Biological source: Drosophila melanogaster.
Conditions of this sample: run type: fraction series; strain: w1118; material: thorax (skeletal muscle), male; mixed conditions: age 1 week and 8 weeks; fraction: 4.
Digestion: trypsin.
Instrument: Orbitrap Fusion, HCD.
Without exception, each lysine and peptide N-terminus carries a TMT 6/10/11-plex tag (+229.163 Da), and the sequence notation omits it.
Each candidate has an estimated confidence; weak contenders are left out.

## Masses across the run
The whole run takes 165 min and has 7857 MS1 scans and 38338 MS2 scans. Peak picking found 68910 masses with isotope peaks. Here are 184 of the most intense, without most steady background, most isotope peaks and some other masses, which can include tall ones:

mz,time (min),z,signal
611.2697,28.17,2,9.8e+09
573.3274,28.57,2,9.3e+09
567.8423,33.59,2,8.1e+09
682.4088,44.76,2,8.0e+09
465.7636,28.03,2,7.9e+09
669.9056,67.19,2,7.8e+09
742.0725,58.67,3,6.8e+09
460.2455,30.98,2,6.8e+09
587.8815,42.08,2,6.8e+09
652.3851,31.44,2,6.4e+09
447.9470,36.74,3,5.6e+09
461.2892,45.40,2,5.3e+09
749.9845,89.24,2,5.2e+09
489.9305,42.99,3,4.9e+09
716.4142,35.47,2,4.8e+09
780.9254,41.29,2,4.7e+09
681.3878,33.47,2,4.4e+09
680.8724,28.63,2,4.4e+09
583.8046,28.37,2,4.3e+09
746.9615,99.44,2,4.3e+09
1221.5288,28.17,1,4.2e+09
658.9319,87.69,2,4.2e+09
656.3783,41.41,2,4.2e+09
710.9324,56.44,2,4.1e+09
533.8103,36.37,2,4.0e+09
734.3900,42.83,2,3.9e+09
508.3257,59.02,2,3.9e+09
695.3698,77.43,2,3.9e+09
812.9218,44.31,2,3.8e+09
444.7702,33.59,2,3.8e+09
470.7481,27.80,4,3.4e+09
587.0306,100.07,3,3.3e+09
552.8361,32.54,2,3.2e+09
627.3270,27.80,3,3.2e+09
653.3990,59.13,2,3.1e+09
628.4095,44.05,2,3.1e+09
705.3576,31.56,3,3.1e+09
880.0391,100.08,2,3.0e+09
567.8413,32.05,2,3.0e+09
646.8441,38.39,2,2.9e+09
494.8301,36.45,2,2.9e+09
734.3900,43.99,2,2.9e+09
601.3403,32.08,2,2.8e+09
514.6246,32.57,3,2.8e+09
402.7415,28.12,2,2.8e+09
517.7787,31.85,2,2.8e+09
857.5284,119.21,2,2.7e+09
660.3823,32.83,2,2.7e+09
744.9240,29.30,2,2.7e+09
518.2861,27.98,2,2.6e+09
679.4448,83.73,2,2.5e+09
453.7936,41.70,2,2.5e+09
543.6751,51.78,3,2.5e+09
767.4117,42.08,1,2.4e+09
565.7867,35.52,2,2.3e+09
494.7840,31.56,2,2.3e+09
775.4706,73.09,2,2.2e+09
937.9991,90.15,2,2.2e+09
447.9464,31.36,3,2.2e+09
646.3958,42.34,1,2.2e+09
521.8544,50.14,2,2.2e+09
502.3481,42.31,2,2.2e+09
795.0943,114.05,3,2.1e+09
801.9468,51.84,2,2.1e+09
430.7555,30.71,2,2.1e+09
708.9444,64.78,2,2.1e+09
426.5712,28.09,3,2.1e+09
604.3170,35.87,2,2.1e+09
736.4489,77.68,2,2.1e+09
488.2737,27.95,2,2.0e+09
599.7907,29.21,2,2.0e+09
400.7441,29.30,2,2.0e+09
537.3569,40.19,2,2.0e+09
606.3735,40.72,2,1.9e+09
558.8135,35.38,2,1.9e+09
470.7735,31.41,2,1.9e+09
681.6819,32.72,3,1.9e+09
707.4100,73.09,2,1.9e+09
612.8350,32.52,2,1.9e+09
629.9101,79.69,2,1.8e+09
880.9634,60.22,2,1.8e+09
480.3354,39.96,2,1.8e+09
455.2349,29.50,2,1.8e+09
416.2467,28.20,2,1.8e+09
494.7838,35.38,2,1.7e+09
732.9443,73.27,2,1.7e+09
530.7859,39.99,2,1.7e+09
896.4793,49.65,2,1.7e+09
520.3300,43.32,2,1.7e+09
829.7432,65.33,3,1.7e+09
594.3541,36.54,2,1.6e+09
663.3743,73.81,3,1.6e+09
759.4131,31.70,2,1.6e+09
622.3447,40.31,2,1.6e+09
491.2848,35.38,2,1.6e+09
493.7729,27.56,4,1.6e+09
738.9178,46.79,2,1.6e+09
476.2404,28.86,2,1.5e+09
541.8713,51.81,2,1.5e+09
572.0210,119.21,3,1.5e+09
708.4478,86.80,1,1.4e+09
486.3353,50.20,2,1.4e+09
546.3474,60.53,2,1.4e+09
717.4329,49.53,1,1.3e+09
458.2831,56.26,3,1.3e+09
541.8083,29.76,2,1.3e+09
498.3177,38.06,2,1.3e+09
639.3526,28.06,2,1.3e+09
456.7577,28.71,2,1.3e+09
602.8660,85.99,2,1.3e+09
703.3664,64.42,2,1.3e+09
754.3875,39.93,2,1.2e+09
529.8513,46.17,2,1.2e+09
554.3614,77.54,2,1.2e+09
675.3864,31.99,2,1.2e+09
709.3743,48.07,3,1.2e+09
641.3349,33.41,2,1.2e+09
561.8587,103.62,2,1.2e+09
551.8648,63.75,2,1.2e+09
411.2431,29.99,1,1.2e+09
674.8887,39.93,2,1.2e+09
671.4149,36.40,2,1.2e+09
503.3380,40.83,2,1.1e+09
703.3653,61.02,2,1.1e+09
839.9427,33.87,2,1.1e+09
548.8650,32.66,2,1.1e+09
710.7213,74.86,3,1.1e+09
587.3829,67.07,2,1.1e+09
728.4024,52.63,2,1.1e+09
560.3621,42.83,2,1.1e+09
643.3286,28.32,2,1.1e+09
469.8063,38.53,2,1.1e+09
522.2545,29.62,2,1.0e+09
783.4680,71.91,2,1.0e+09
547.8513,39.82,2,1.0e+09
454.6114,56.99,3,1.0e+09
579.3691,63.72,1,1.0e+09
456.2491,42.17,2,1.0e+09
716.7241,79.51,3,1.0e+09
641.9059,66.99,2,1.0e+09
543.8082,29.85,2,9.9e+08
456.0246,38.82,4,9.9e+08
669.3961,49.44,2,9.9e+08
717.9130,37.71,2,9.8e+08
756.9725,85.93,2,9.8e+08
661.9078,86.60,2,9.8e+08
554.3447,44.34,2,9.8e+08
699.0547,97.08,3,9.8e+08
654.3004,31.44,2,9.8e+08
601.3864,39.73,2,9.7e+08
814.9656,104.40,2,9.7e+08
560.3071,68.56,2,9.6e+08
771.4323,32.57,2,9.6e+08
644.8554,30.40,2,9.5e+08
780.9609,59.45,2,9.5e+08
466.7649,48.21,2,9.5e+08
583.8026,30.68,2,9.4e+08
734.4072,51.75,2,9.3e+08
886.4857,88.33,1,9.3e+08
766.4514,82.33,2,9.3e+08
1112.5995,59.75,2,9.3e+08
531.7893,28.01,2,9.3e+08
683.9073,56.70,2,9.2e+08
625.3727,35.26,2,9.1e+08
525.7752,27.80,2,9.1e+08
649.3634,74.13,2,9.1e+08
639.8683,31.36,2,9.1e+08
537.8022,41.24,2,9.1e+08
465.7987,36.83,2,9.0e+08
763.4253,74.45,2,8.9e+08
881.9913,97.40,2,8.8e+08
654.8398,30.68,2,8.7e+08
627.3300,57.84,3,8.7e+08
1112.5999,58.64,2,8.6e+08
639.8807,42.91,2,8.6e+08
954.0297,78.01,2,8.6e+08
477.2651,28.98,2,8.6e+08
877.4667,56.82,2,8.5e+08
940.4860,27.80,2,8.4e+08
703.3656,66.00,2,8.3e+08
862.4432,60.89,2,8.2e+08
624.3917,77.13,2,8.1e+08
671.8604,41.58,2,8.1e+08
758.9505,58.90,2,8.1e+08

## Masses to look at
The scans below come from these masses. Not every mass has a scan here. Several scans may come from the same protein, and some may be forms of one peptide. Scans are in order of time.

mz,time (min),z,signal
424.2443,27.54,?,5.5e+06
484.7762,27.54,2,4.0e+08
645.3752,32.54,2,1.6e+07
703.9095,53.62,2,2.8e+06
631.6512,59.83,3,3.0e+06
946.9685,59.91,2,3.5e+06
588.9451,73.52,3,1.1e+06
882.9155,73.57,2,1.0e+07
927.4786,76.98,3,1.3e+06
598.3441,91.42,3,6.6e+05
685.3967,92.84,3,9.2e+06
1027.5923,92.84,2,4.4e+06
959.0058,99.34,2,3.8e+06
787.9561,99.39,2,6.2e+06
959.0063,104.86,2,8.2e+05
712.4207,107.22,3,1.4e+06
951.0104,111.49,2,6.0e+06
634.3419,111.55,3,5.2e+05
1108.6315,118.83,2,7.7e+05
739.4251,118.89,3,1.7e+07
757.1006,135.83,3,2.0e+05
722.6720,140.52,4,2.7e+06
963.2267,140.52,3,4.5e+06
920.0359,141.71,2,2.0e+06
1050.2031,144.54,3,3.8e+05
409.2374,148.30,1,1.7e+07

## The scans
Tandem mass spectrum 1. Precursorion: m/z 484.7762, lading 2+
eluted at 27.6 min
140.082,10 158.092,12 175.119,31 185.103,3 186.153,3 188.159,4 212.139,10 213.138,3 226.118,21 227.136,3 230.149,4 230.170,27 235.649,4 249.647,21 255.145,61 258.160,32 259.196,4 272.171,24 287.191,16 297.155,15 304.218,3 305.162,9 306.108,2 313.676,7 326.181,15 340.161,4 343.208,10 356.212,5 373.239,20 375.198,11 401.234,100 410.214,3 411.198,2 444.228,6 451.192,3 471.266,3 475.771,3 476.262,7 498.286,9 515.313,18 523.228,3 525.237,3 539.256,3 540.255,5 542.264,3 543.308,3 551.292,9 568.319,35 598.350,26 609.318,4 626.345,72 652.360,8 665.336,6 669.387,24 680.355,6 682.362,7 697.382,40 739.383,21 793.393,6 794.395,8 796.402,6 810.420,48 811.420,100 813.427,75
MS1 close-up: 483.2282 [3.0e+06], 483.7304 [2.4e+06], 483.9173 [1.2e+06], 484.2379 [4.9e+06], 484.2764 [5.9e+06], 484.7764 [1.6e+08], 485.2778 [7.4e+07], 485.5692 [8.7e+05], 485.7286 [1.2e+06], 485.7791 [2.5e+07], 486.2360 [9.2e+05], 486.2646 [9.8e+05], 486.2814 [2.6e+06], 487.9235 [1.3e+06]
What it could be:
* GNPQAPR (99%)
Protein: Glutaredoxin-related protein 5, mitochondrial (Grx5, Q8SXQ5)
Peaks accounted for: 158.092 y1-NH3; 175.119 y1; 226.118 PQ internal; 230.170 intact tag; 255.145 y2-NH3; 259.196 a1; 272.171 y2; 287.191 b1; 297.155 PQA internal; 326.181 y3-NH3; 340.161 NPQ internal; 343.208 y3; 373.239 a2; 401.234 b2; 411.198 NPQA internal; 471.266 y4; 475.771 precursor-H2O^2+; 476.262 precursor-NH3^2+; 498.286 b3; 551.292 y5-NH3; 568.319 y5; 598.350 a4; 609.318 b4-NH3; 626.345 b4; 665.336 y6-NH3; 669.387 a5; 680.355 b5-NH3; 682.362 y6; 697.382 b5

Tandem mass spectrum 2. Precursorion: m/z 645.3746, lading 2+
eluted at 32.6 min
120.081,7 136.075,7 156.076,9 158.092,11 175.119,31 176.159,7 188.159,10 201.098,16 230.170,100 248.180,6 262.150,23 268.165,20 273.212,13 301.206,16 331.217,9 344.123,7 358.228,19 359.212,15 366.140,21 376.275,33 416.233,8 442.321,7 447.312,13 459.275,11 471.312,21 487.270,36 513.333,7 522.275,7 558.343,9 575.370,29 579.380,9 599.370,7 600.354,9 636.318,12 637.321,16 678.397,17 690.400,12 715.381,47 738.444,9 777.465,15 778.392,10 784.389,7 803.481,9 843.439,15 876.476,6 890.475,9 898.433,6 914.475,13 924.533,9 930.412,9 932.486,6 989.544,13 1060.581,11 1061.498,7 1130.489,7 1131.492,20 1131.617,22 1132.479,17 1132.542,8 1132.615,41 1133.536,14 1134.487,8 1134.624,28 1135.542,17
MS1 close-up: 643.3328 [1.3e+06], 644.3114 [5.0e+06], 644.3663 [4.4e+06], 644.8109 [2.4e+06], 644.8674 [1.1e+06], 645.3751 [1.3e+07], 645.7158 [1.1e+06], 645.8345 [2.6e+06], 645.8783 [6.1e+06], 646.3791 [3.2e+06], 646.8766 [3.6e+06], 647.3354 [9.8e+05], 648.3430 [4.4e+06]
What it could be:
* AGEIDQAK (99%)
Protein: Coiled-coil and C2 domain-containing protein 1-like (l(2)gd1, Q9VKJ9)
Peaks accounted for: 230.170 intact tag; 273.212 a1; 301.206 b1; 358.228 b2; 376.275 y1; 447.312 y2; 459.275 a3; 487.270 b3; 558.343 y3-NH3; 575.370 y3; 600.354 b4; 690.400 y4; 715.381 b5; 803.481 y5; 843.439 b6; 914.475 b7; 989.544 y7

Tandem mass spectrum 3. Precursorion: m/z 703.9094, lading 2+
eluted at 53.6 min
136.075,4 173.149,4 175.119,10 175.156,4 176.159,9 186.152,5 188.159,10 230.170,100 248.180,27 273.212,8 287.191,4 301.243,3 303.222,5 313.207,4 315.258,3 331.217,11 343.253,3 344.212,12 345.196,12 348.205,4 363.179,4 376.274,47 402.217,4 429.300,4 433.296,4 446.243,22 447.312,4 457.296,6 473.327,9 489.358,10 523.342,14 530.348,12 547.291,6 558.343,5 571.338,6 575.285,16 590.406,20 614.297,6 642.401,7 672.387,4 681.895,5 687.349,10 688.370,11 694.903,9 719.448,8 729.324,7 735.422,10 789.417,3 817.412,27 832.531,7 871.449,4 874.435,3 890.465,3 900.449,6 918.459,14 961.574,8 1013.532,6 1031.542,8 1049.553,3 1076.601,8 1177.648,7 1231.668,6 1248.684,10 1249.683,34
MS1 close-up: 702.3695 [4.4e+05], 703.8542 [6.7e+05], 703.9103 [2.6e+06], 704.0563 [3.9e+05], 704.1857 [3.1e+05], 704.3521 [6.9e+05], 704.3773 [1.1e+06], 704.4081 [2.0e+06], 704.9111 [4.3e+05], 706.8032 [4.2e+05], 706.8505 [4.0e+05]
What it could be:
* TDELETIK (99%)
Protein: DNA repair protein RAD50 (rad50, Q9W252)
Peaks accounted for: 230.170 intact tag; 303.222 a1; 331.217 b1; 376.274 y1; 446.243 b2; 489.358 y2; 547.291 a3; 575.285 b3; 590.406 y3; 688.370 b4; 694.903 precursor-H2O^2+; 719.448 y4; 789.417 a5; 817.412 b5; 832.531 y5; 890.465 a6; 900.449 b6-H2O; 918.459 b6; 961.574 y6; 1013.532 b7-H2O; 1031.542 b7; 1076.601 y7

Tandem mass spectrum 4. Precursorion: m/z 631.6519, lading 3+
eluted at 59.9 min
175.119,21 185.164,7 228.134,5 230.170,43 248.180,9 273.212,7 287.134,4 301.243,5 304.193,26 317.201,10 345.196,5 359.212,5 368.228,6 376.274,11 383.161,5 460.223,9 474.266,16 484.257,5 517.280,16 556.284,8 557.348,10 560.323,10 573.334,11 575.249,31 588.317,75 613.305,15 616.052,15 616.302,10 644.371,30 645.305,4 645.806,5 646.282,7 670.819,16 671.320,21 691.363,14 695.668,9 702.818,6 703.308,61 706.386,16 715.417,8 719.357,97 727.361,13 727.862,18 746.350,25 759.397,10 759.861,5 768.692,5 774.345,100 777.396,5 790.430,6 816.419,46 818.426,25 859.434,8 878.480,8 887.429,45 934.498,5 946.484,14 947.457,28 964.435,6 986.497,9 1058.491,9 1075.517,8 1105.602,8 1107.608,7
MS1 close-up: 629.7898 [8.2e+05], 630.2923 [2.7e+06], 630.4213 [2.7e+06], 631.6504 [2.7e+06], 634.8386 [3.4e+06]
What it could be:
* EGTAMVQMGDAVAVER (99%)
Protein: Smooth, isoform T (sm, A0A0B4K7I2)
Peaks accounted for: 175.119 y1; 230.170 intact tag; 287.134 y2-NH3; 359.212 b1; 474.266 y4; 517.280 b3; 560.323 a4; 573.334 y5; 588.317 b4; 644.371 y6; 691.363 a5; 719.357 b5; 759.397 y7; 790.430 a6; 816.419 y8; 818.426 b6; 946.484 b7; 947.457 y9; 1058.491 y10-NH3; 1075.517 y10

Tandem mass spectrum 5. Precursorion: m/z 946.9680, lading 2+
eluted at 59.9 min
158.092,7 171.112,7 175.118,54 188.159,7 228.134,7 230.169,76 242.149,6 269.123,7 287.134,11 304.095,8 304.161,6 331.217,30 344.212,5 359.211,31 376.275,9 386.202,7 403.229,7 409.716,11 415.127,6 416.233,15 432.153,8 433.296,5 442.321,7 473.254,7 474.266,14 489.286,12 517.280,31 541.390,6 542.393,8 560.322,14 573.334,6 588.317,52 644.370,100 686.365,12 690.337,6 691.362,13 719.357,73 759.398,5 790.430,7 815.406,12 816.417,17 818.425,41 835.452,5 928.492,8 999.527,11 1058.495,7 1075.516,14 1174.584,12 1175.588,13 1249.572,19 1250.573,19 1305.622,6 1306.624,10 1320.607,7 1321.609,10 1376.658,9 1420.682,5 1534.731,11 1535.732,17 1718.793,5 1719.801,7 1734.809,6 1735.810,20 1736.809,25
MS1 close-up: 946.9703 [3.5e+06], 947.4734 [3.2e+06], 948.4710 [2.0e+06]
The same neutral mass as scan 4, in a different charge state and at about the same time. The peaks in common include that scan's b6, y1, y4, y5, y6, y7, y8 and y10.
What it could be:
* EGTAMVQMGDAVAVER (99%)
Protein: Smooth, isoform T (sm, A0A0B4K7I2)
Peaks accounted for: 158.092 y1-NH3; 171.112 AV internal; 175.118 y1; 228.134 VQ internal; 230.169 intact tag; 242.149 AVA internal; 287.134 y2-NH3; 304.095 MGD internal; 304.161 y2; 331.217 a1; 359.211 b1; 386.202 y3-NH3; 403.229 y3; 416.233 b2; 432.153 QMGD internal; 474.266 y4; 489.286 a3; 517.280 b3; 560.322 a4; 573.334 y5; 588.317 b4; 644.370 y6; 691.362 a5; 719.357 b5; 759.398 y7; 790.430 a6; 816.417 y8; 818.425 b6; 1058.495 y10-NH3; 1075.516 y10; 1174.584 y11; 1175.588 y11 isotope; 1249.572 b10; 1250.573 b10 isotope; 1305.622 y12; 1306.624 y12 isotope; 1320.607 b11; 1321.609 b11 isotope; 1376.658 y13; 1534.731 y15; 1535.732 y15 isotope

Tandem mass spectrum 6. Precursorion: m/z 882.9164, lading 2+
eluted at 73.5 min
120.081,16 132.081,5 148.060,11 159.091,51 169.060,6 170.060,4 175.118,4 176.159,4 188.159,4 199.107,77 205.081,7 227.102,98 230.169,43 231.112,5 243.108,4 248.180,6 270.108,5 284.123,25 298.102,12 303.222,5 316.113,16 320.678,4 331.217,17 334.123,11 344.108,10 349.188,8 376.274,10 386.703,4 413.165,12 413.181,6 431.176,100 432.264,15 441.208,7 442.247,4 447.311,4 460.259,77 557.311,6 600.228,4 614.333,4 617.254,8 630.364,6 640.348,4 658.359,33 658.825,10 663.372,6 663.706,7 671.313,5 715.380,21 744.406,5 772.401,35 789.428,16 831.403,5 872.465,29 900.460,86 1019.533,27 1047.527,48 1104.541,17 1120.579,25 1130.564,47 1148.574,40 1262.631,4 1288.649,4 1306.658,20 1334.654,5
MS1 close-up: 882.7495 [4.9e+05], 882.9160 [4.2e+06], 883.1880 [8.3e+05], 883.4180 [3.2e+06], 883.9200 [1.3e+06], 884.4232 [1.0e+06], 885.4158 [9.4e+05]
What it could be:
* TEPTGGQFTWPEGE (99%)
Protein: GH05617p (Dmel\CG5783, Q9VJ98)
Peaks accounted for: 120.081 F immonium; 148.060 y1; 159.091 W immonium; 199.107 PT internal; 205.081 y2; 227.102 EP internal; 230.169 intact tag; 243.108 GGQ internal; 284.123 PEG internal; 303.222 a1; 316.113 y3-H2O; 331.217 b1; 334.123 y3; 413.165 y4-H2O; 413.181 WPE internal; 431.176 y4; 432.264 a2; 441.208 PTGGQ internal; 442.247 b2-H2O; 460.259 b2; 557.311 b3; 617.254 y5; 630.364 a4; 640.348 b4-H2O; 658.359 b4; 715.380 b5; 744.406 a6; 772.401 b6; 872.465 a7; 900.460 b7; 1019.533 a8; 1047.527 b8; 1120.579 a9; 1130.564 b9-H2O; 1148.574 b9; 1306.658 a10; 1334.654 b10

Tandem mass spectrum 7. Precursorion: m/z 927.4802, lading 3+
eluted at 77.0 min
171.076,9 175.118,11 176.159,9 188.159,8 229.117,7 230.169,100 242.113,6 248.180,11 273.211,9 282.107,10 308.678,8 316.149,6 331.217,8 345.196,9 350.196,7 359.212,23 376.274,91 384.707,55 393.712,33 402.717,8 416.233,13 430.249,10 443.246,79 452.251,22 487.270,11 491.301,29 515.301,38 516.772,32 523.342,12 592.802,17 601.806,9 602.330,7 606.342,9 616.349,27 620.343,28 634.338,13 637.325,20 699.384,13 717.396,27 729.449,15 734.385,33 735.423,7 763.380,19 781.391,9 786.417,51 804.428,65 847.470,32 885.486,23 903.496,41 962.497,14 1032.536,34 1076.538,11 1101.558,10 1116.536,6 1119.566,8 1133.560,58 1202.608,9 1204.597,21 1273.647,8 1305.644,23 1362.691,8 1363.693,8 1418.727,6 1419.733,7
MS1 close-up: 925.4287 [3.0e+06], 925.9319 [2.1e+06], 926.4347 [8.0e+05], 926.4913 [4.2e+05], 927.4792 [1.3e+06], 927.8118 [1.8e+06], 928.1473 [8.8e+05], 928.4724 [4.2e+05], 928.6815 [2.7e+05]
What it could be:
* DAVTTSVESTAALTAGNDLNEDK (99%)
Protein: Lysophospholipid acyltransferase 6 (oys, Q6NN55)
Peaks accounted for: 229.117 VE internal; 230.169 intact tag; 316.149 SVE internal; 345.196 b1; 376.274 y1; 416.233 b2; 491.301 y2; 515.301 b3; 602.330 y3-H2O; 616.349 b4; 620.343 y3; 699.384 b5-H2O; 717.396 b5; 734.385 y4; 786.417 b6-H2O; 804.428 b6; 847.470 y5; 885.486 b7-H2O; 903.496 b7; 962.497 y6; 1032.536 b8; 1076.538 y7; 1101.558 b9-H2O; 1116.536 y8-NH3; 1119.566 b9; 1133.560 y8; 1202.608 b10-H2O; 1204.597 y9; 1273.647 b11-H2O; 1305.644 y10; 1362.691 b12; 1363.693 b12 isotope; 1418.727 y11; 1419.733 y11 isotope

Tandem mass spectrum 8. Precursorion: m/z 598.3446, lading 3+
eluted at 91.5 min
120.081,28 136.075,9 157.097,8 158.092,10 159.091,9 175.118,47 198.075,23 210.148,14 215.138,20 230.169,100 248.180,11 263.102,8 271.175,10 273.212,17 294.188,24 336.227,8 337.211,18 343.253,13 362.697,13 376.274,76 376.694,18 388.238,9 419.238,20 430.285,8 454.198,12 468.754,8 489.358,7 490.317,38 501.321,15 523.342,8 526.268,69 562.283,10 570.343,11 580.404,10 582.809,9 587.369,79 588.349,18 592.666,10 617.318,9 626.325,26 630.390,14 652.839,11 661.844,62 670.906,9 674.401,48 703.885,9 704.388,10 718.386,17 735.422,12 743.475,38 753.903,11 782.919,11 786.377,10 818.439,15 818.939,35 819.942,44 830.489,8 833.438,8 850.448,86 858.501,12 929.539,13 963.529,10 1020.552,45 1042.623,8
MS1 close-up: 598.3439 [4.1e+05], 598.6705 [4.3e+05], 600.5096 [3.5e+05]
What it could be:
* LSASFDLGVSPNK (99%)
Protein: GM14169p (Mad1, Q95S25)
Peaks accounted for: 120.081 F immonium; 230.169 intact tag; 294.188 y3^2+; 343.253 b1; 376.274 y1; 430.285 b2; 490.317 y2; 501.321 b3; 570.343 b4-H2O; 587.369 y3; 588.349 b4; 592.666 precursor-NH3^3+; 674.401 y4; 735.422 b5; 830.489 y6; 850.448 b6; 963.529 b7; 1020.552 b8

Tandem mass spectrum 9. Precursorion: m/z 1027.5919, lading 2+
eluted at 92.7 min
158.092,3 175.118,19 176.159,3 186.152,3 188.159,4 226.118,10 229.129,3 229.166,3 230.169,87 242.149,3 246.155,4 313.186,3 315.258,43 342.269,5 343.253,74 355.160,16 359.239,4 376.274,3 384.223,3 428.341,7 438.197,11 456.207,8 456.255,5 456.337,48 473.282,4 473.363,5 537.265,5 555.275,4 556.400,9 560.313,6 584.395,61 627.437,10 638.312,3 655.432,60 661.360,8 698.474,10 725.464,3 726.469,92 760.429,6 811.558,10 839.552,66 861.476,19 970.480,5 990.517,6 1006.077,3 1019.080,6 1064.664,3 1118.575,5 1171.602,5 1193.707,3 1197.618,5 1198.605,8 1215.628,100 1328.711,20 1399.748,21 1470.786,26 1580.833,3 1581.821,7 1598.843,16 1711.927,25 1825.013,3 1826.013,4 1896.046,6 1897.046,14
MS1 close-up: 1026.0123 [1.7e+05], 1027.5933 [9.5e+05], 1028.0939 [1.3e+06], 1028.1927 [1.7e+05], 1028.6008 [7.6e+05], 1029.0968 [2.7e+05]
What it could be:
* ILQAALPQETVTSNIAR (99%)
Protein: Translation initiation factor eIF2B subunit beta (eIF2Bbeta, O76863)
Peaks accounted for: 158.092 y1-NH3; 175.118 y1; 226.118 PQ internal; 229.129 y2-NH3; 230.169 intact tag; 242.149 LQ internal; 246.155 y2; 313.186 LQA internal; 315.258 a1; 343.253 b1; 355.160 PQE internal; 359.239 y3; 384.223 LQAA internal; 428.341 a2; 456.207 PQET internal; 456.255 y4-NH3; 456.337 b2; 473.282 y4; 555.275 PQETV internal; 556.400 a3; 560.313 y5; 584.395 b3; 627.437 a4; 655.432 b4; 661.360 y6; 698.474 a5; 726.469 b5; 760.429 y7; 811.558 a6; 839.552 b6; 861.476 y8; 990.517 y9; 1019.080 precursor-NH3^2+; 1064.664 b8; 1118.575 y10; 1193.707 b9; 1197.618 y11-H2O; 1198.605 y11-NH3; 1215.628 y11; 1328.711 y12; 1399.748 y13; 1470.786 y14; 1580.833 y15-H2O; 1581.821 y15-NH3; 1598.843 y15; 1711.927 y16

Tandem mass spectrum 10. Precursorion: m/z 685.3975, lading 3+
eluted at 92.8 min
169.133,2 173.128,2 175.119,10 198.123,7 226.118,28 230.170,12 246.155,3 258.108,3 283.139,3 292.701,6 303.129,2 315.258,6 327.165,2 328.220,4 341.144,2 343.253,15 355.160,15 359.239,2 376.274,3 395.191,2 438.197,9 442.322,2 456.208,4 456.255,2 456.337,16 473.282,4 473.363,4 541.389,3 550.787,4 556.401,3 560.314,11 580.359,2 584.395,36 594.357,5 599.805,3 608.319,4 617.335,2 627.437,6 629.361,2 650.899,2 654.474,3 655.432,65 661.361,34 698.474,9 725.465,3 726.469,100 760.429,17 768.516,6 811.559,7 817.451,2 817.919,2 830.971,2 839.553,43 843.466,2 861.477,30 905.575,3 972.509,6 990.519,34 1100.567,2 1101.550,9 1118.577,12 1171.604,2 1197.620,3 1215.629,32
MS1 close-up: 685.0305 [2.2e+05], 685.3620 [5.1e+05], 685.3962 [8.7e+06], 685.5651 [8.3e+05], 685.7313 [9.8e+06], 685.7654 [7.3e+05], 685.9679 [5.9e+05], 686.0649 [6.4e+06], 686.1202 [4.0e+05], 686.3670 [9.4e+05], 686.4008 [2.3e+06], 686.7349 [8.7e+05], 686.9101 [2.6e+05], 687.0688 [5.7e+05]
The same neutral mass as scan 9, at another charge and at about the same time. Shared peaks include that scan's y4, y5, y6, y7, y8, y9, y10 and y11.
What it could be:
* ILQAALPQETVTSNIAR (99%)
Protein: Translation initiation factor eIF2B subunit beta (eIF2Bbeta, O76863)
Peaks accounted for: 175.119 y1; 198.123 PQ-CO internal; 226.118 PQ internal; 230.170 intact tag; 246.155 y2; 258.108 QE internal; 303.129 TSN internal; 315.258 a1; 343.253 b1; 355.160 PQE internal; 359.239 y3; 456.208 PQET internal; 456.255 y4-NH3; 456.337 b2; 473.282 y4; 550.787 y10-H2O^2+; 556.401 a3; 560.314 y5; 584.395 b3; 599.805 y11-NH3^2+; 608.319 y11^2+; 627.437 a4; 655.432 b4; 661.361 y6; 698.474 a5; 726.469 b5; 760.429 y7; 811.559 a6; 839.553 b6; 843.466 y8-H2O; 861.477 y8; 972.509 y9-H2O; 990.519 y9; 1100.567 y10-H2O; 1101.550 y10-NH3; 1118.577 y10; 1197.620 y11-H2O; 1215.629 y11

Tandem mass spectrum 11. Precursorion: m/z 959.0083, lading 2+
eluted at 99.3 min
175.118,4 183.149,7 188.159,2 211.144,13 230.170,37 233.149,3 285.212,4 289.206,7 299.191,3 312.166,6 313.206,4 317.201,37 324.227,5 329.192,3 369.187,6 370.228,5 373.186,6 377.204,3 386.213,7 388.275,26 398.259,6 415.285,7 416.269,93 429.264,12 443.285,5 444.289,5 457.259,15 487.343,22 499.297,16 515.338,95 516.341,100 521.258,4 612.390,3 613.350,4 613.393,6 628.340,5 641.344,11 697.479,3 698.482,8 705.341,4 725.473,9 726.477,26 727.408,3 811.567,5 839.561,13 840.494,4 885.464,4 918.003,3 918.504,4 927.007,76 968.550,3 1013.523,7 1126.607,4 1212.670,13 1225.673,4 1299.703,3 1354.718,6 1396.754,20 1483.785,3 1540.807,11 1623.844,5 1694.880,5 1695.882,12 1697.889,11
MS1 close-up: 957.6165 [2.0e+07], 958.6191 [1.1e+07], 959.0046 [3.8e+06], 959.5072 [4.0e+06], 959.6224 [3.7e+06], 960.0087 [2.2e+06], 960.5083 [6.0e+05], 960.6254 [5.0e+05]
What it could be:
* M[+15.9949]GSPSPFQLVELGPGR (90%)
Protein: Protein arginine methyltransferase NDUFAF7 homolog, mitochondrial (CG17726, Q9VGR2)
Peaks accounted for: 175.118 y1; 230.170 intact tag; 312.166 y3-NH3; 329.192 y3; 369.187 y4-NH3; 370.228 b2-CH4SO; 377.204 b1; 386.213 y4; 457.259 b3-CH4SO; 499.297 y5; 521.258 b3; 628.340 y6; 641.344 y12-H2O^2+; 705.341 b5; 727.408 y7; 840.494 y8; 885.464 b7-CH4SO; 927.007 precursor-CH4SO^2+; 968.550 y9; 1013.523 b8-CH4SO; 1126.607 b9-CH4SO; 1212.670 y11; 1225.673 b10-CH4SO; 1299.703 y12; 1354.718 b11-CH4SO; 1396.754 y13; 1483.785 y14; 1540.807 y15

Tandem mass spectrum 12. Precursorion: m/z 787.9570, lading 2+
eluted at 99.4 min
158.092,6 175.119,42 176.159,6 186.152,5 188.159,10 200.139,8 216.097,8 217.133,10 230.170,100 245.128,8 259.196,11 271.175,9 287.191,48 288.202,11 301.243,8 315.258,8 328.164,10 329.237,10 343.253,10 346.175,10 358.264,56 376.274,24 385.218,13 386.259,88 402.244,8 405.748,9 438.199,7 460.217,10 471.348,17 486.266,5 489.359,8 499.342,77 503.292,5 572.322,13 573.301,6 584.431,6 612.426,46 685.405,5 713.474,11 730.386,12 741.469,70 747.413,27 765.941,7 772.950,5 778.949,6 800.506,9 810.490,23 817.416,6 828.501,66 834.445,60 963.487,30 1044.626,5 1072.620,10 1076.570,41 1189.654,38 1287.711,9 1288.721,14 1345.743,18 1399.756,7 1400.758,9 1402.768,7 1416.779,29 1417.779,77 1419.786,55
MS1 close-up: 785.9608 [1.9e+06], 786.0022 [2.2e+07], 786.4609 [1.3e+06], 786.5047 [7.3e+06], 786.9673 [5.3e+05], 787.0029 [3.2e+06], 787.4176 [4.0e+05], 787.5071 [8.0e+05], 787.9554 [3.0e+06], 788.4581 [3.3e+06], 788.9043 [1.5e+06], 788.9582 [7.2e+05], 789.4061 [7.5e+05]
What it could be:
* GVILESPFTNIR (99%)
Protein: RE26090p (CG15111, Q8IGV0)
Peaks accounted for: 158.092 y1-NH3; 175.119 y1; 216.097 TN internal; 217.133 PF-CO internal; 230.170 intact tag; 245.128 PF internal; 259.196 a1; 271.175 y2-NH3; 287.191 b1; 288.202 y2; 328.164 PFT-H2O internal; 346.175 PFT internal; 358.264 a2; 385.218 y3-NH3; 386.259 b2; 402.244 y3; 460.217 PFTN internal; 471.348 a3; 486.266 y4-NH3; 499.342 b3; 503.292 y4; 573.301 PFTNI internal; 584.431 a4; 612.426 b4; 713.474 a5; 730.386 y6-NH3; 741.469 b5; 747.413 y6; 778.949 precursor-H2O^2+; 800.506 a6; 810.490 b6-H2O; 817.416 y7-NH3; 828.501 b6; 834.445 y7; 963.487 y8; 1044.626 a8; 1072.620 b8; 1076.570 y9; 1189.654 y10; 1287.711 b10; 1288.721 y11

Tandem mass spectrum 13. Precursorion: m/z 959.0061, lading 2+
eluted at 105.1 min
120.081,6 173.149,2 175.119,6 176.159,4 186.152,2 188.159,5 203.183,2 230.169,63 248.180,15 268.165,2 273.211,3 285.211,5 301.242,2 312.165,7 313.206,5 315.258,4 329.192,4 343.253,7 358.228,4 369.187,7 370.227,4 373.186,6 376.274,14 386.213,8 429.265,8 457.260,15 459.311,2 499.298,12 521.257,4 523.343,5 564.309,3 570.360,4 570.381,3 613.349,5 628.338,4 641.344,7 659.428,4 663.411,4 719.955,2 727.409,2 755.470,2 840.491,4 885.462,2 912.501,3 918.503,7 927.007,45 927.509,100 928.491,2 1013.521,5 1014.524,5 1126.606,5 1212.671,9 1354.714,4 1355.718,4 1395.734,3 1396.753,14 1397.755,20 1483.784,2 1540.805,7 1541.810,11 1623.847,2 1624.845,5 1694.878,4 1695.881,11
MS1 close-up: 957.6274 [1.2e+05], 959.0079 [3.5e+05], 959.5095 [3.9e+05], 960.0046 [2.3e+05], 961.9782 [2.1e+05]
The same precursor as scan 11, but 6 min later. Recurring here: scan 11's y5, y6, y7, y8, y11, y13, y14 and y15.
What it could be:
* M[+15.9949]GSPSPFQLVELGPGR (99%)
Protein: Protein arginine methyltransferase NDUFAF7 homolog, mitochondrial (CG17726, Q9VGR2)
Peaks accounted for: 120.081 F immonium; 175.119 y1; 230.169 intact tag; 312.165 y3-NH3; 329.192 y3; 369.187 y4-NH3; 370.227 b2-CH4SO; 386.213 y4; 457.260 b3-CH4SO; 499.298 y5; 521.257 b3; 628.338 y6; 641.344 y12-H2O^2+; 727.409 y7; 840.491 y8; 885.462 b7-CH4SO; 927.007 precursor-CH4SO^2+; 1013.521 b8-CH4SO; 1014.524 b8-CH4SO isotope; 1126.606 b9-CH4SO; 1212.671 y11; 1354.714 b11-CH4SO; 1355.718 b11-CH4SO isotope; 1396.753 y13; 1397.755 y13 isotope; 1483.784 y14; 1540.805 y15; 1541.810 y15 isotope

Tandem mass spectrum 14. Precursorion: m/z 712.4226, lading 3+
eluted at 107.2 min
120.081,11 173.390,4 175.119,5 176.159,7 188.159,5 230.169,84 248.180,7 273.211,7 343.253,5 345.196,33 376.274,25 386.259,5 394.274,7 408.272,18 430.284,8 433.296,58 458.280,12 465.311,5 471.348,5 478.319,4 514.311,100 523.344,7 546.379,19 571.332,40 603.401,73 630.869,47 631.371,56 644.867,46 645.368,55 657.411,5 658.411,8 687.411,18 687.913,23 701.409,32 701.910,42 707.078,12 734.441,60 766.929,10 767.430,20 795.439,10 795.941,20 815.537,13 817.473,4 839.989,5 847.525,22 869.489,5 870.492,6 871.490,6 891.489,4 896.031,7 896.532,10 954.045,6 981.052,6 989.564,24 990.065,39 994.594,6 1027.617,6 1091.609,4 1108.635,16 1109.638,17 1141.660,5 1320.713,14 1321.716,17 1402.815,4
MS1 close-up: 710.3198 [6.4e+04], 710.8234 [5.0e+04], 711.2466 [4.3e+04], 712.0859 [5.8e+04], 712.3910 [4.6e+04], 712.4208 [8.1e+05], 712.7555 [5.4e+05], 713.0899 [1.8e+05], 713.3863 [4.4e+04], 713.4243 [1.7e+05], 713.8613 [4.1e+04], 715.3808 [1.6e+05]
What it could be:
* DIKPDNFLMGLGK (99%)
Protein: Discs overgrown protein kinase (dco, O76324)
Peaks accounted for: 120.081 F immonium; 230.169 intact tag; 345.196 b1; 376.274 y1; 408.272 b3^2+; 430.284 a2; 433.296 y2; 458.280 b2; 471.348 IK internal; 514.311 b5^2+; 546.379 y3; 571.332 b6^2+; 603.401 y4; 644.867 b7^2+; 645.368 b7^2+ isotope; 701.409 b8^2+; 701.910 b8^2+ isotope; 734.441 y5; 766.929 b9^2+; 795.439 b10^2+; 815.537 b3; 847.525 y6; 871.490 b12-H2O^2+; 896.031 y12^2+; 896.532 y12^2+ isotope; 994.594 y7; 1027.617 b5; 1091.609 y8-NH3; 1108.635 y8; 1109.638 y8 isotope; 1141.660 b6; 1320.713 y10; 1321.716 y10 isotope

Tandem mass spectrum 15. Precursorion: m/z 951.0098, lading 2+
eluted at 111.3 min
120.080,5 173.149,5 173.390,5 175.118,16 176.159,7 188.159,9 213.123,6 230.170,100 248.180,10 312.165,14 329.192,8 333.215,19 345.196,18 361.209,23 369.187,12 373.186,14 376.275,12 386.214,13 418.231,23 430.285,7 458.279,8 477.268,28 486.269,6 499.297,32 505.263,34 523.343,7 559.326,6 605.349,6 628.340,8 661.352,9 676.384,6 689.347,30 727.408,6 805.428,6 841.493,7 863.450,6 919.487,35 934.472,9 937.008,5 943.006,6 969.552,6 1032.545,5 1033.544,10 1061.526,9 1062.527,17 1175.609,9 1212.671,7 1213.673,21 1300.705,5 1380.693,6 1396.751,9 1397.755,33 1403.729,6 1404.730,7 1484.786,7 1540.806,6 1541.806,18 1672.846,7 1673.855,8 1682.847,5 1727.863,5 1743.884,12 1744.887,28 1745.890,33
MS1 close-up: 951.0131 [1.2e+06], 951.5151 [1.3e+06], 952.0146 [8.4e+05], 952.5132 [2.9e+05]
Relative to scan 13, the neutral mass is about 15.99 Da lighter. The peaks in common include that scan's y3, y4, y5, y6, y7, y11, y13 and y15. Shifted by that mass: that scan's b3 to 505.263.
What it could be:
* MGSPSPFQLVELGPGR (99%)
Protein: Protein arginine methyltransferase NDUFAF7 homolog, mitochondrial (CG17726, Q9VGR2)
Peaks accounted for: 120.080 F immonium; 175.118 y1; 230.170 intact tag; 312.165 y3-NH3; 329.192 y3; 333.215 a1; 361.209 b1; 369.187 y4-NH3; 373.186 PFQ internal; 386.214 y4; 418.231 b2; 477.268 a3; 486.269 PFQL internal; 499.297 y5; 505.263 b3; 628.340 y6; 661.352 a5; 689.347 b5; 727.408 y7; 1061.526 b8; 1212.671 y11; 1396.751 y13; 1540.806 y15

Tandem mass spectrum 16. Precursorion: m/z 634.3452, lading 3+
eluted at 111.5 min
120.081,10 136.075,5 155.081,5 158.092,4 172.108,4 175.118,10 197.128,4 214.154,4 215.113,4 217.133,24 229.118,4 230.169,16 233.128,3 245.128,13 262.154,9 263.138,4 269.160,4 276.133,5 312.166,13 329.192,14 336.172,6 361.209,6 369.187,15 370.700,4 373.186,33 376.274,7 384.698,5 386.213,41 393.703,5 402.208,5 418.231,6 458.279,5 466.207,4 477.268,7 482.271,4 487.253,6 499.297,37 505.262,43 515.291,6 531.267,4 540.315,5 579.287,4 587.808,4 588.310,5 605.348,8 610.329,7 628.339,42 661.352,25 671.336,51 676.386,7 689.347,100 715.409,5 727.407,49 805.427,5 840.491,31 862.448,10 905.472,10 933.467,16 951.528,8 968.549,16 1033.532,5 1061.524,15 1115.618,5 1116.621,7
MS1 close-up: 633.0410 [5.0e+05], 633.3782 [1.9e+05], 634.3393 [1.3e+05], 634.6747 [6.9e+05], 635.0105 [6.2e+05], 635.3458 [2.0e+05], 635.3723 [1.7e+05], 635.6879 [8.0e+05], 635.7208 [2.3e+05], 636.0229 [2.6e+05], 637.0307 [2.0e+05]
Same neutral mass as scan 15, in a different charge state and at about the same time. Shared peaks include that scan's b5, b8, y1, y3, y4, y5, y6 and y7.
What it could be:
* MGSPSPFQLVELGPGR (99%)
Protein: Protein arginine methyltransferase NDUFAF7 homolog, mitochondrial (CG17726, Q9VGR2)
Peaks accounted for: 120.081 F immonium; 155.081 GP internal; 158.092 y1-NH3; 175.118 y1; 215.113 y2-NH3; 217.133 PF-CO internal; 229.118 VE internal; 230.169 intact tag; 245.128 PF internal; 276.133 FQ internal; 312.166 y3-NH3; 329.192 y3; 361.209 b1; 369.187 y4-NH3; 373.186 PFQ internal; 386.213 y4; 418.231 b2; 477.268 a3; 482.271 y5-NH3; 487.253 b3-H2O; 499.297 y5; 505.262 b3; 610.329 y6-H2O; 628.339 y6; 661.352 a5; 671.336 b5-H2O; 689.347 b5; 727.407 y7; 840.491 y8; 905.472 a7; 933.467 b7; 951.528 y9-NH3; 968.549 y9; 1033.532 a8; 1061.524 b8; 1115.618 y10

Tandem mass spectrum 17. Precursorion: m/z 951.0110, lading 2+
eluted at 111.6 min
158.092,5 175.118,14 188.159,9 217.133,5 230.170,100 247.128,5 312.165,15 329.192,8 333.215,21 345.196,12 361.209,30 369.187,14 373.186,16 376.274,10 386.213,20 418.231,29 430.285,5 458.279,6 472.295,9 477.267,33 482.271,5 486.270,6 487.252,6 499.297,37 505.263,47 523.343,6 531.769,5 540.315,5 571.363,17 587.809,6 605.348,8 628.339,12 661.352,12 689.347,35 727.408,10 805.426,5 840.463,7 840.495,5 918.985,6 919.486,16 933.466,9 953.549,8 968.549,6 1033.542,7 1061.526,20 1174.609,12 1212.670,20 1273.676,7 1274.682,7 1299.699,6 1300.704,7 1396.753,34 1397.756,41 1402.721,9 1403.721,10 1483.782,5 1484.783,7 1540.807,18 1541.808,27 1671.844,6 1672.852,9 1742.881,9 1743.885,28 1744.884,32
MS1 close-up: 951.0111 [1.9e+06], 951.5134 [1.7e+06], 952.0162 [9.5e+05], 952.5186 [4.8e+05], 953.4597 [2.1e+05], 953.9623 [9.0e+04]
Same precursor as scan 15 and at about the same time. Shared peaks include scan 15's y3, y4, y5, y6, y7, y11, y13 and y15.
What it could be:
* MGSPSPFQLVELGPGR (99%)
Protein: Protein arginine methyltransferase NDUFAF7 homolog, mitochondrial (CG17726, Q9VGR2)
Peaks accounted for: 158.092 y1-NH3; 175.118 y1; 230.170 intact tag; 312.165 y3-NH3; 329.192 y3; 333.215 a1; 361.209 b1; 369.187 y4-NH3; 373.186 PFQ internal; 386.213 y4; 418.231 b2; 477.267 a3; 482.271 y5-NH3; 486.270 PFQL internal; 487.252 b3-H2O; 499.297 y5; 505.263 b3; 628.339 y6; 661.352 a5; 689.347 b5; 727.408 y7; 840.495 y8; 933.466 b7; 968.549 y9; 1061.526 b8; 1174.609 b9; 1212.670 y11; 1273.676 b10; 1274.682 b10 isotope; 1299.699 y12; 1300.704 y12 isotope; 1396.753 y13; 1397.756 y13 isotope; 1402.721 b11; 1403.721 b11 isotope; 1483.782 y14; 1484.783 y14 isotope; 1540.807 y15; 1541.808 y15 isotope

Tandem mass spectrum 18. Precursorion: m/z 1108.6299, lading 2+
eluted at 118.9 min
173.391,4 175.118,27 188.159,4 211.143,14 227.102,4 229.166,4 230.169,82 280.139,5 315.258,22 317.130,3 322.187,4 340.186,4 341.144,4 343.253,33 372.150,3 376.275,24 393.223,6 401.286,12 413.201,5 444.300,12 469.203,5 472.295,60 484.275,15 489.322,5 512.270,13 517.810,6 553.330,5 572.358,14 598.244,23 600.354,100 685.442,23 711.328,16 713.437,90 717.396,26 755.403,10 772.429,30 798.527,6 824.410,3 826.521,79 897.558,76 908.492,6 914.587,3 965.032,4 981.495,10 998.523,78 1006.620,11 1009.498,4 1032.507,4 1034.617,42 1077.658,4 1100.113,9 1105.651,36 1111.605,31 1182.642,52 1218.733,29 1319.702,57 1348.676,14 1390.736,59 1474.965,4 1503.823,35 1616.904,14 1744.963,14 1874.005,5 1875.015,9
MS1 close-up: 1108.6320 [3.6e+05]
What it could be:
* LEQLLAHALPENQEIIR (99%)
Protein: Protein arginine methyltransferase NDUFAF7 homolog, mitochondrial (CG17726, Q9VGR2)
Peaks accounted for: 175.118 y1; 211.143 LP internal; 227.102 PE internal; 230.169 intact tag; 280.139 AHA internal; 315.258 a1; 322.187 LAH internal; 340.186 LPE internal; 341.144 PEN internal; 343.253 b1; 372.150 ENQ internal; 393.223 LAHA internal; 401.286 y3; 444.300 a2; 469.203 PENQ internal; 472.295 b2; 484.275 EQLL internal; 553.330 b8^2+; 572.358 a3; 598.244 PENQE internal; 600.354 b3; 685.442 a4; 711.328 PENQEI internal; 713.437 b4; 755.403 y6-NH3; 772.429 y6; 798.527 a5; 826.521 b5; 897.558 b6; 908.492 b14^2+; 965.032 b15^2+; 981.495 y8-NH3; 998.523 y8; 1006.620 a7; 1034.617 b7; 1077.658 a8; 1100.113 precursor-NH3^2+; 1105.651 b8; 1111.605 y9; 1182.642 y10; 1218.733 b9; 1319.702 y11; 1390.736 y12; 1503.823 y13; 1616.904 y14; 1744.963 y15; 1874.005 y16; 1875.015 y16 isotope

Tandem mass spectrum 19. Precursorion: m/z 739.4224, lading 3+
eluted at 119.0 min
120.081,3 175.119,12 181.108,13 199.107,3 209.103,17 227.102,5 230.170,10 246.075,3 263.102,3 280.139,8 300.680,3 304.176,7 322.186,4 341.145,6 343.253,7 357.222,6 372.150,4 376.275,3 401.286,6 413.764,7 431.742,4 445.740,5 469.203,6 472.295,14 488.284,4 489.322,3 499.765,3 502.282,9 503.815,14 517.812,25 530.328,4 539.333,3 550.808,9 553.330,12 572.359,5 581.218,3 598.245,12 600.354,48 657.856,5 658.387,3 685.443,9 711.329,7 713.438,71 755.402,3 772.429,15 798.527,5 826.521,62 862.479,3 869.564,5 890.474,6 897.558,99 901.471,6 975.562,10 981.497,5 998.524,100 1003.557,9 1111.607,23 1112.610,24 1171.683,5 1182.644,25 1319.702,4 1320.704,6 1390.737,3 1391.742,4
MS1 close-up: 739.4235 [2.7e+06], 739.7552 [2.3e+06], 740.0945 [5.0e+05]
The same neutral mass as scan 18, at another charge and at about the same time. Recurring here: scan 18's y1, y3, y6, y8, y9, y10, y11 and y12.
What it could be:
* LEQLLAHALPENQEIIR (99%)
Protein: Protein arginine methyltransferase NDUFAF7 homolog, mitochondrial (CG17726, Q9VGR2)
Peaks accounted for: 175.119 y1; 181.108 AH-CO internal; 199.107 PE-CO internal; 209.103 AH internal; 227.102 PE internal; 230.170 intact tag; 280.139 AHA internal; 322.186 LAH internal; 341.145 PEN internal; 343.253 b1; 372.150 ENQ internal; 401.286 y3; 469.203 PENQ internal; 472.295 b2; 499.765 y8^2+; 517.812 b7^2+; 530.328 y4; 553.330 b8^2+; 572.359 a3; 598.245 PENQE internal; 600.354 b3; 658.387 y5; 685.443 a4; 711.329 PENQEI internal; 713.438 b4; 755.402 y6-NH3; 772.429 y6; 798.527 a5; 826.521 b5; 869.564 a6; 897.558 b6; 901.471 y7; 981.497 y8-NH3; 998.524 y8; 1111.607 y9; 1112.610 y9 isotope; 1182.644 y10; 1319.702 y11; 1320.704 y11 isotope; 1390.737 y12; 1391.742 y12 isotope

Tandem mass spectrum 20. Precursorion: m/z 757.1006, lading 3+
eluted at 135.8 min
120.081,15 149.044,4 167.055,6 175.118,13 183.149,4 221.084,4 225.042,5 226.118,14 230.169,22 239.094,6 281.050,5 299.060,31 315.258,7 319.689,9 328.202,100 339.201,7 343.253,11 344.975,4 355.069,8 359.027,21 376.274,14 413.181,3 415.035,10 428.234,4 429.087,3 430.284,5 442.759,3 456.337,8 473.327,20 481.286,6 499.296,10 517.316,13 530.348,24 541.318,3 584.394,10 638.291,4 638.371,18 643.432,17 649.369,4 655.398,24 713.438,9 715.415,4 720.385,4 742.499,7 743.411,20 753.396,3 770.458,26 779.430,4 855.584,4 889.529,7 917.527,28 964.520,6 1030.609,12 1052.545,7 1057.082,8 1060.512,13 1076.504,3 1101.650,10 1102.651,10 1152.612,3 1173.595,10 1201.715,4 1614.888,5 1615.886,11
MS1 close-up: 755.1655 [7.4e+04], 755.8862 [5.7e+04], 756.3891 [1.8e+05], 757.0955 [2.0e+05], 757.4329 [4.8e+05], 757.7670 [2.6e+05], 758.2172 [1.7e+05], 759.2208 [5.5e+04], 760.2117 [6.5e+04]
What it could be:
* LLQEGFLAVGELDPLNRR (99%)
Protein: Probable phosphorylase b kinase regulatory subunit alpha (CG7766, Q9W391)
Peaks accounted for: 120.081 F immonium; 175.118 y1; 230.169 intact tag; 315.258 a1; 319.689 y5-NH3^2+; 328.202 y5^2+; 343.253 b1; 428.234 y3-NH3; 456.337 b2; 481.286 PLNR internal; 541.318 y4-NH3; 584.394 b3; 638.371 y5-NH3; 655.398 y5; 713.438 b4; 753.396 y6-NH3; 770.458 b5; 889.529 a6; 917.527 b6; 1030.609 b7; 1052.545 y9-NH3; 1101.650 b8; 1102.651 b8 isotope; 1614.888 b13

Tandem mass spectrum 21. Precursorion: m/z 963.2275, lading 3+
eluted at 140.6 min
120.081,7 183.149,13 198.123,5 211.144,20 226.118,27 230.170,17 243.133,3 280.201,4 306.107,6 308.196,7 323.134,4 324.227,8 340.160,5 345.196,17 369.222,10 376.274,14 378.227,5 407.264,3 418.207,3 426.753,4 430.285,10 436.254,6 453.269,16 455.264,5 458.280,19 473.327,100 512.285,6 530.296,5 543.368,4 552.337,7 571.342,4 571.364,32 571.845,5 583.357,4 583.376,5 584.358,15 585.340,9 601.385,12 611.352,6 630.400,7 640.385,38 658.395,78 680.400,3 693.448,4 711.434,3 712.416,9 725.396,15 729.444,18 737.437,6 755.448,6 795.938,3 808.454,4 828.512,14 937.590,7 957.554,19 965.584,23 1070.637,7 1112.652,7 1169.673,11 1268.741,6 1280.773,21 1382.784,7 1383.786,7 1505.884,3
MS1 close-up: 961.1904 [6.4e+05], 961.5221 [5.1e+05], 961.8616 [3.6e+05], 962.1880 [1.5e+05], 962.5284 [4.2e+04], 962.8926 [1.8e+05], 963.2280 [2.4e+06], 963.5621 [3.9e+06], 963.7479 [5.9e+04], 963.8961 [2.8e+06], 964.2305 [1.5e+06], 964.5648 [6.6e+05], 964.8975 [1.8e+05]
What it could be:
* DILSPPIFGVNPQPLIEVQQPK (99%)
Protein: Accessory gland protein Acp36DE (Acp36DE, Q9V3R1)
Peaks accounted for: 120.081 F immonium; 183.149 PI-CO internal; 198.123 PQ-CO internal; 211.144 PI internal; 226.118 PQ internal; 230.170 intact tag; 243.133 IE internal; 308.196 PPI internal; 324.227 PLI internal; 340.160 NPQ internal; 345.196 b1; 376.274 y1; 418.207 FGVN internal; 430.285 a2; 436.254 PQPL internal; 453.269 PLIE internal; 455.264 PPIF internal; 458.280 b2; 473.327 y2; 512.285 PPIFG internal; 543.368 a3; 552.337 PLIEV internal; 571.364 b3; 583.357 y8-H2O^2+; 583.376 y3-H2O; 584.358 y3-NH3; 601.385 y3; 611.352 PPIFGV internal; 630.400 a4; 640.385 b4-H2O; 658.395 b4; 680.400 PLIEVQ internal; 711.434 y4-H2O; 712.416 y4-NH3; 729.444 y4; 737.437 b5-H2O; 755.448 b5; 828.512 y5; 937.590 a7; 957.554 y6; 965.584 b7; 1070.637 y7; 1112.652 b8; 1169.673 b9; 1268.741 b10; 1280.773 y9; 1382.784 b11; 1383.786 b11 isotope; 1505.884 y11

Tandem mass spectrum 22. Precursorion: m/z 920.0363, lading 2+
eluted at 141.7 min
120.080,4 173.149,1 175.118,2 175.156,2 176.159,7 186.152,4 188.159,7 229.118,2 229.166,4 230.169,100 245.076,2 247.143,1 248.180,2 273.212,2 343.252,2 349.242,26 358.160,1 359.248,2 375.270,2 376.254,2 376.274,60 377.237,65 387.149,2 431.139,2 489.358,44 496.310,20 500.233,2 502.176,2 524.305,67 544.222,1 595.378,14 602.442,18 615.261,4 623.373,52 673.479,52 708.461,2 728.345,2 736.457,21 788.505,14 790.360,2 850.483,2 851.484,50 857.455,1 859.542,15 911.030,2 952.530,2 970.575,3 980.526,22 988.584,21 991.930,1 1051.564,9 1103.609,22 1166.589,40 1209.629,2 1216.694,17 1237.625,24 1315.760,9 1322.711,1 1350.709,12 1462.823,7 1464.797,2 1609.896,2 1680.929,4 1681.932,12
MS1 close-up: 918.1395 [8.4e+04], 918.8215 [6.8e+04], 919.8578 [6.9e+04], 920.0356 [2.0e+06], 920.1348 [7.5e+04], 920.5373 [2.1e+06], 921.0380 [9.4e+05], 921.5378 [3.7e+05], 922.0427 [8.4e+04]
What it could be:
* FFVLDEADALLK (99%)
Protein: ATP-dependent RNA helicase Ddx1 (Ddx1, Q9VNV3)
Peaks accounted for: 120.080 F immonium; 229.118 LD internal; 230.169 intact tag; 245.076 DE internal; 247.143 FV internal; 349.242 a1; 358.160 LDE internal; 359.248 y1-NH3; 376.274 y1; 377.237 b1; 387.149 EADA internal; 431.139 DEAD internal; 489.358 y2; 496.310 a2; 524.305 b2; 595.378 a3; 602.442 y3; 623.373 b3; 673.479 y4; 708.461 a4; 736.457 b4; 788.505 y5; 851.484 b5; 859.542 y6; 911.030 precursor-H2O^2+; 952.530 a6; 970.575 y7-H2O; 980.526 b6; 988.584 y7; 1051.564 b7; 1103.609 y8; 1166.589 b8; 1209.629 a9; 1216.694 y9; 1237.625 b9; 1315.760 y10; 1322.711 a10; 1350.709 b10; 1462.823 y11

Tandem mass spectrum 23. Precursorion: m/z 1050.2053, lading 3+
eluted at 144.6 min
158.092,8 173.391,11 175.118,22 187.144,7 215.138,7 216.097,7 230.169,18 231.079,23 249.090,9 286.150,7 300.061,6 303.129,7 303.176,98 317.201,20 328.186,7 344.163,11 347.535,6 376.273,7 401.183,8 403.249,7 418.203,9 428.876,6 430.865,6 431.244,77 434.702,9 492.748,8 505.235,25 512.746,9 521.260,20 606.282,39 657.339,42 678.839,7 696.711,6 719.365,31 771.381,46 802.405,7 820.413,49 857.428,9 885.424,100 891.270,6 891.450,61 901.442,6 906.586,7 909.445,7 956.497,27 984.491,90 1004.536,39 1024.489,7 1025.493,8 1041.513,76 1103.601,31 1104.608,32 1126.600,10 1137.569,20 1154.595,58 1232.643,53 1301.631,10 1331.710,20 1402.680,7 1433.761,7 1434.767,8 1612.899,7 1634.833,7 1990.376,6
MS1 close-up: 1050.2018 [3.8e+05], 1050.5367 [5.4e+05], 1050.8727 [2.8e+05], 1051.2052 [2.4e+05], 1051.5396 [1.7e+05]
What it could be:
* SNPENNVGLM[+15.9949]TLSNTVEVLATLTSDAGR (99%)
Protein: 26S proteasome non-ATPase regulatory subunit 4 (Rpn10, P55035)
Peaks accounted for: 158.092 y1-NH3; 175.118 y1; 187.144 TL-CO internal; 215.138 TL internal; 216.097 NT internal; 230.169 intact tag; 231.079 M[+15.9949]T-H2O internal; 249.090 M[+15.9949]T internal; 286.150 y3-NH3; 303.129 SNT internal; 303.176 y3; 317.201 b1; 328.186 VEV internal; 403.249 a2; 418.203 y4; 431.244 b2; 505.235 y5; 606.282 y6; 657.339 b4; 719.365 y7; 771.381 b5; 802.405 y8-H2O; 820.413 y8; 857.428 a6; 885.424 b6; 891.450 y9; 956.497 a7; 984.491 b7; 1004.536 y10; 1024.489 b8-NH3; 1025.493 b8-NH3 isotope; 1041.513 b8; 1103.601 y11; 1104.608 y11 isotope; 1126.600 a9; 1137.569 b9-NH3; 1154.595 b9; 1232.643 y12; 1301.631 b10; 1331.710 y13; 1402.680 b11

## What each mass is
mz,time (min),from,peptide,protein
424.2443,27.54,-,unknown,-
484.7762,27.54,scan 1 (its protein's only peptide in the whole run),GNPQAPR,Grx5 (rests on one peptide)
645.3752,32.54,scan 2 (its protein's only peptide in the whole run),AGEIDQAK,l(2)gd1 (rests on one peptide)
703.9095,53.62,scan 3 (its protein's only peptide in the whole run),TDELETIK,rad50 (rests on one peptide)
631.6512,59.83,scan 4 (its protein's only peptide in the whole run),EGTAMVQMGDAVAVER,"Smooth, isoform T (A0A0B4K7I2) (rests on one peptide)"
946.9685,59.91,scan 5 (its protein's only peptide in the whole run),EGTAMVQMGDAVAVER,"Smooth, isoform T (A0A0B4K7I2) (rests on one peptide)"
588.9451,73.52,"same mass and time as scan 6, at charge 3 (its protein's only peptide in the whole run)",TEPTGGQFTWPEGE,GH05617p (Q9VJ98) (rests on one peptide)
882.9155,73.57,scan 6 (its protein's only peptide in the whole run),TEPTGGQFTWPEGE,GH05617p (Q9VJ98) (rests on one peptide)
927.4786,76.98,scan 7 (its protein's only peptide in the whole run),DAVTTSVESTAALTAGNDLNEDK,oys (rests on one peptide)
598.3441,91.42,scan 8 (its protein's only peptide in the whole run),LSASFDLGVSPNK,Mad1 (rests on one peptide)
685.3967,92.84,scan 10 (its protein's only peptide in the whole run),ILQAALPQETVTSNIAR,eIF2Bbeta (rests on one peptide)
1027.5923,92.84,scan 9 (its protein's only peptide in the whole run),ILQAALPQETVTSNIAR,eIF2Bbeta (rests on one peptide)
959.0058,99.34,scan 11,M[+15.9949]GSPSPFQLVELGPGR,CG17726
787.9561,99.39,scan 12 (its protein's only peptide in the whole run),GVILESPFTNIR,RE26090p (Q8IGV0) (rests on one peptide)
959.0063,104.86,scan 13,M[+15.9949]GSPSPFQLVELGPGR,CG17726
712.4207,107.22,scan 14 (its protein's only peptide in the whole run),DIKPDNFLMGLGK,dco (rests on one peptide)
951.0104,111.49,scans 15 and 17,MGSPSPFQLVELGPGR,CG17726
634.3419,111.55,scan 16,MGSPSPFQLVELGPGR,CG17726
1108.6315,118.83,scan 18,LEQLLAHALPENQEIIR,CG17726
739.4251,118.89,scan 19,LEQLLAHALPENQEIIR,CG17726
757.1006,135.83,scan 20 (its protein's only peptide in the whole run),LLQEGFLAVGELDPLNRR,CG7766 (rests on one peptide)
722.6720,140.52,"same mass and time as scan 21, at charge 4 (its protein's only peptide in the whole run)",DILSPPIFGVNPQPLIEVQQPK,Acp36DE (rests on one peptide)
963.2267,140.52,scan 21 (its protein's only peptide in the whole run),DILSPPIFGVNPQPLIEVQQPK,Acp36DE (rests on one peptide)
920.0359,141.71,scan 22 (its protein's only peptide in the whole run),FFVLDEADALLK,Ddx1 (rests on one peptide)
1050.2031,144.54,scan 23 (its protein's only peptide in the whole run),SNPENNVGLM[+15.9949]TLSNTVEVLATLTSDAGR,Rpn10 (rests on one peptide)
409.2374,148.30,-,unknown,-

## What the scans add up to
- Scans 11, 13, 15, 16, 17, 18 and 19: 2 peptides of Protein arginine methyltransferase NDUFAF7 homolog, mitochondrial (CG17726, Q9VGR2). These scans cover residues 121-136 and 382-398 of its 437 residues.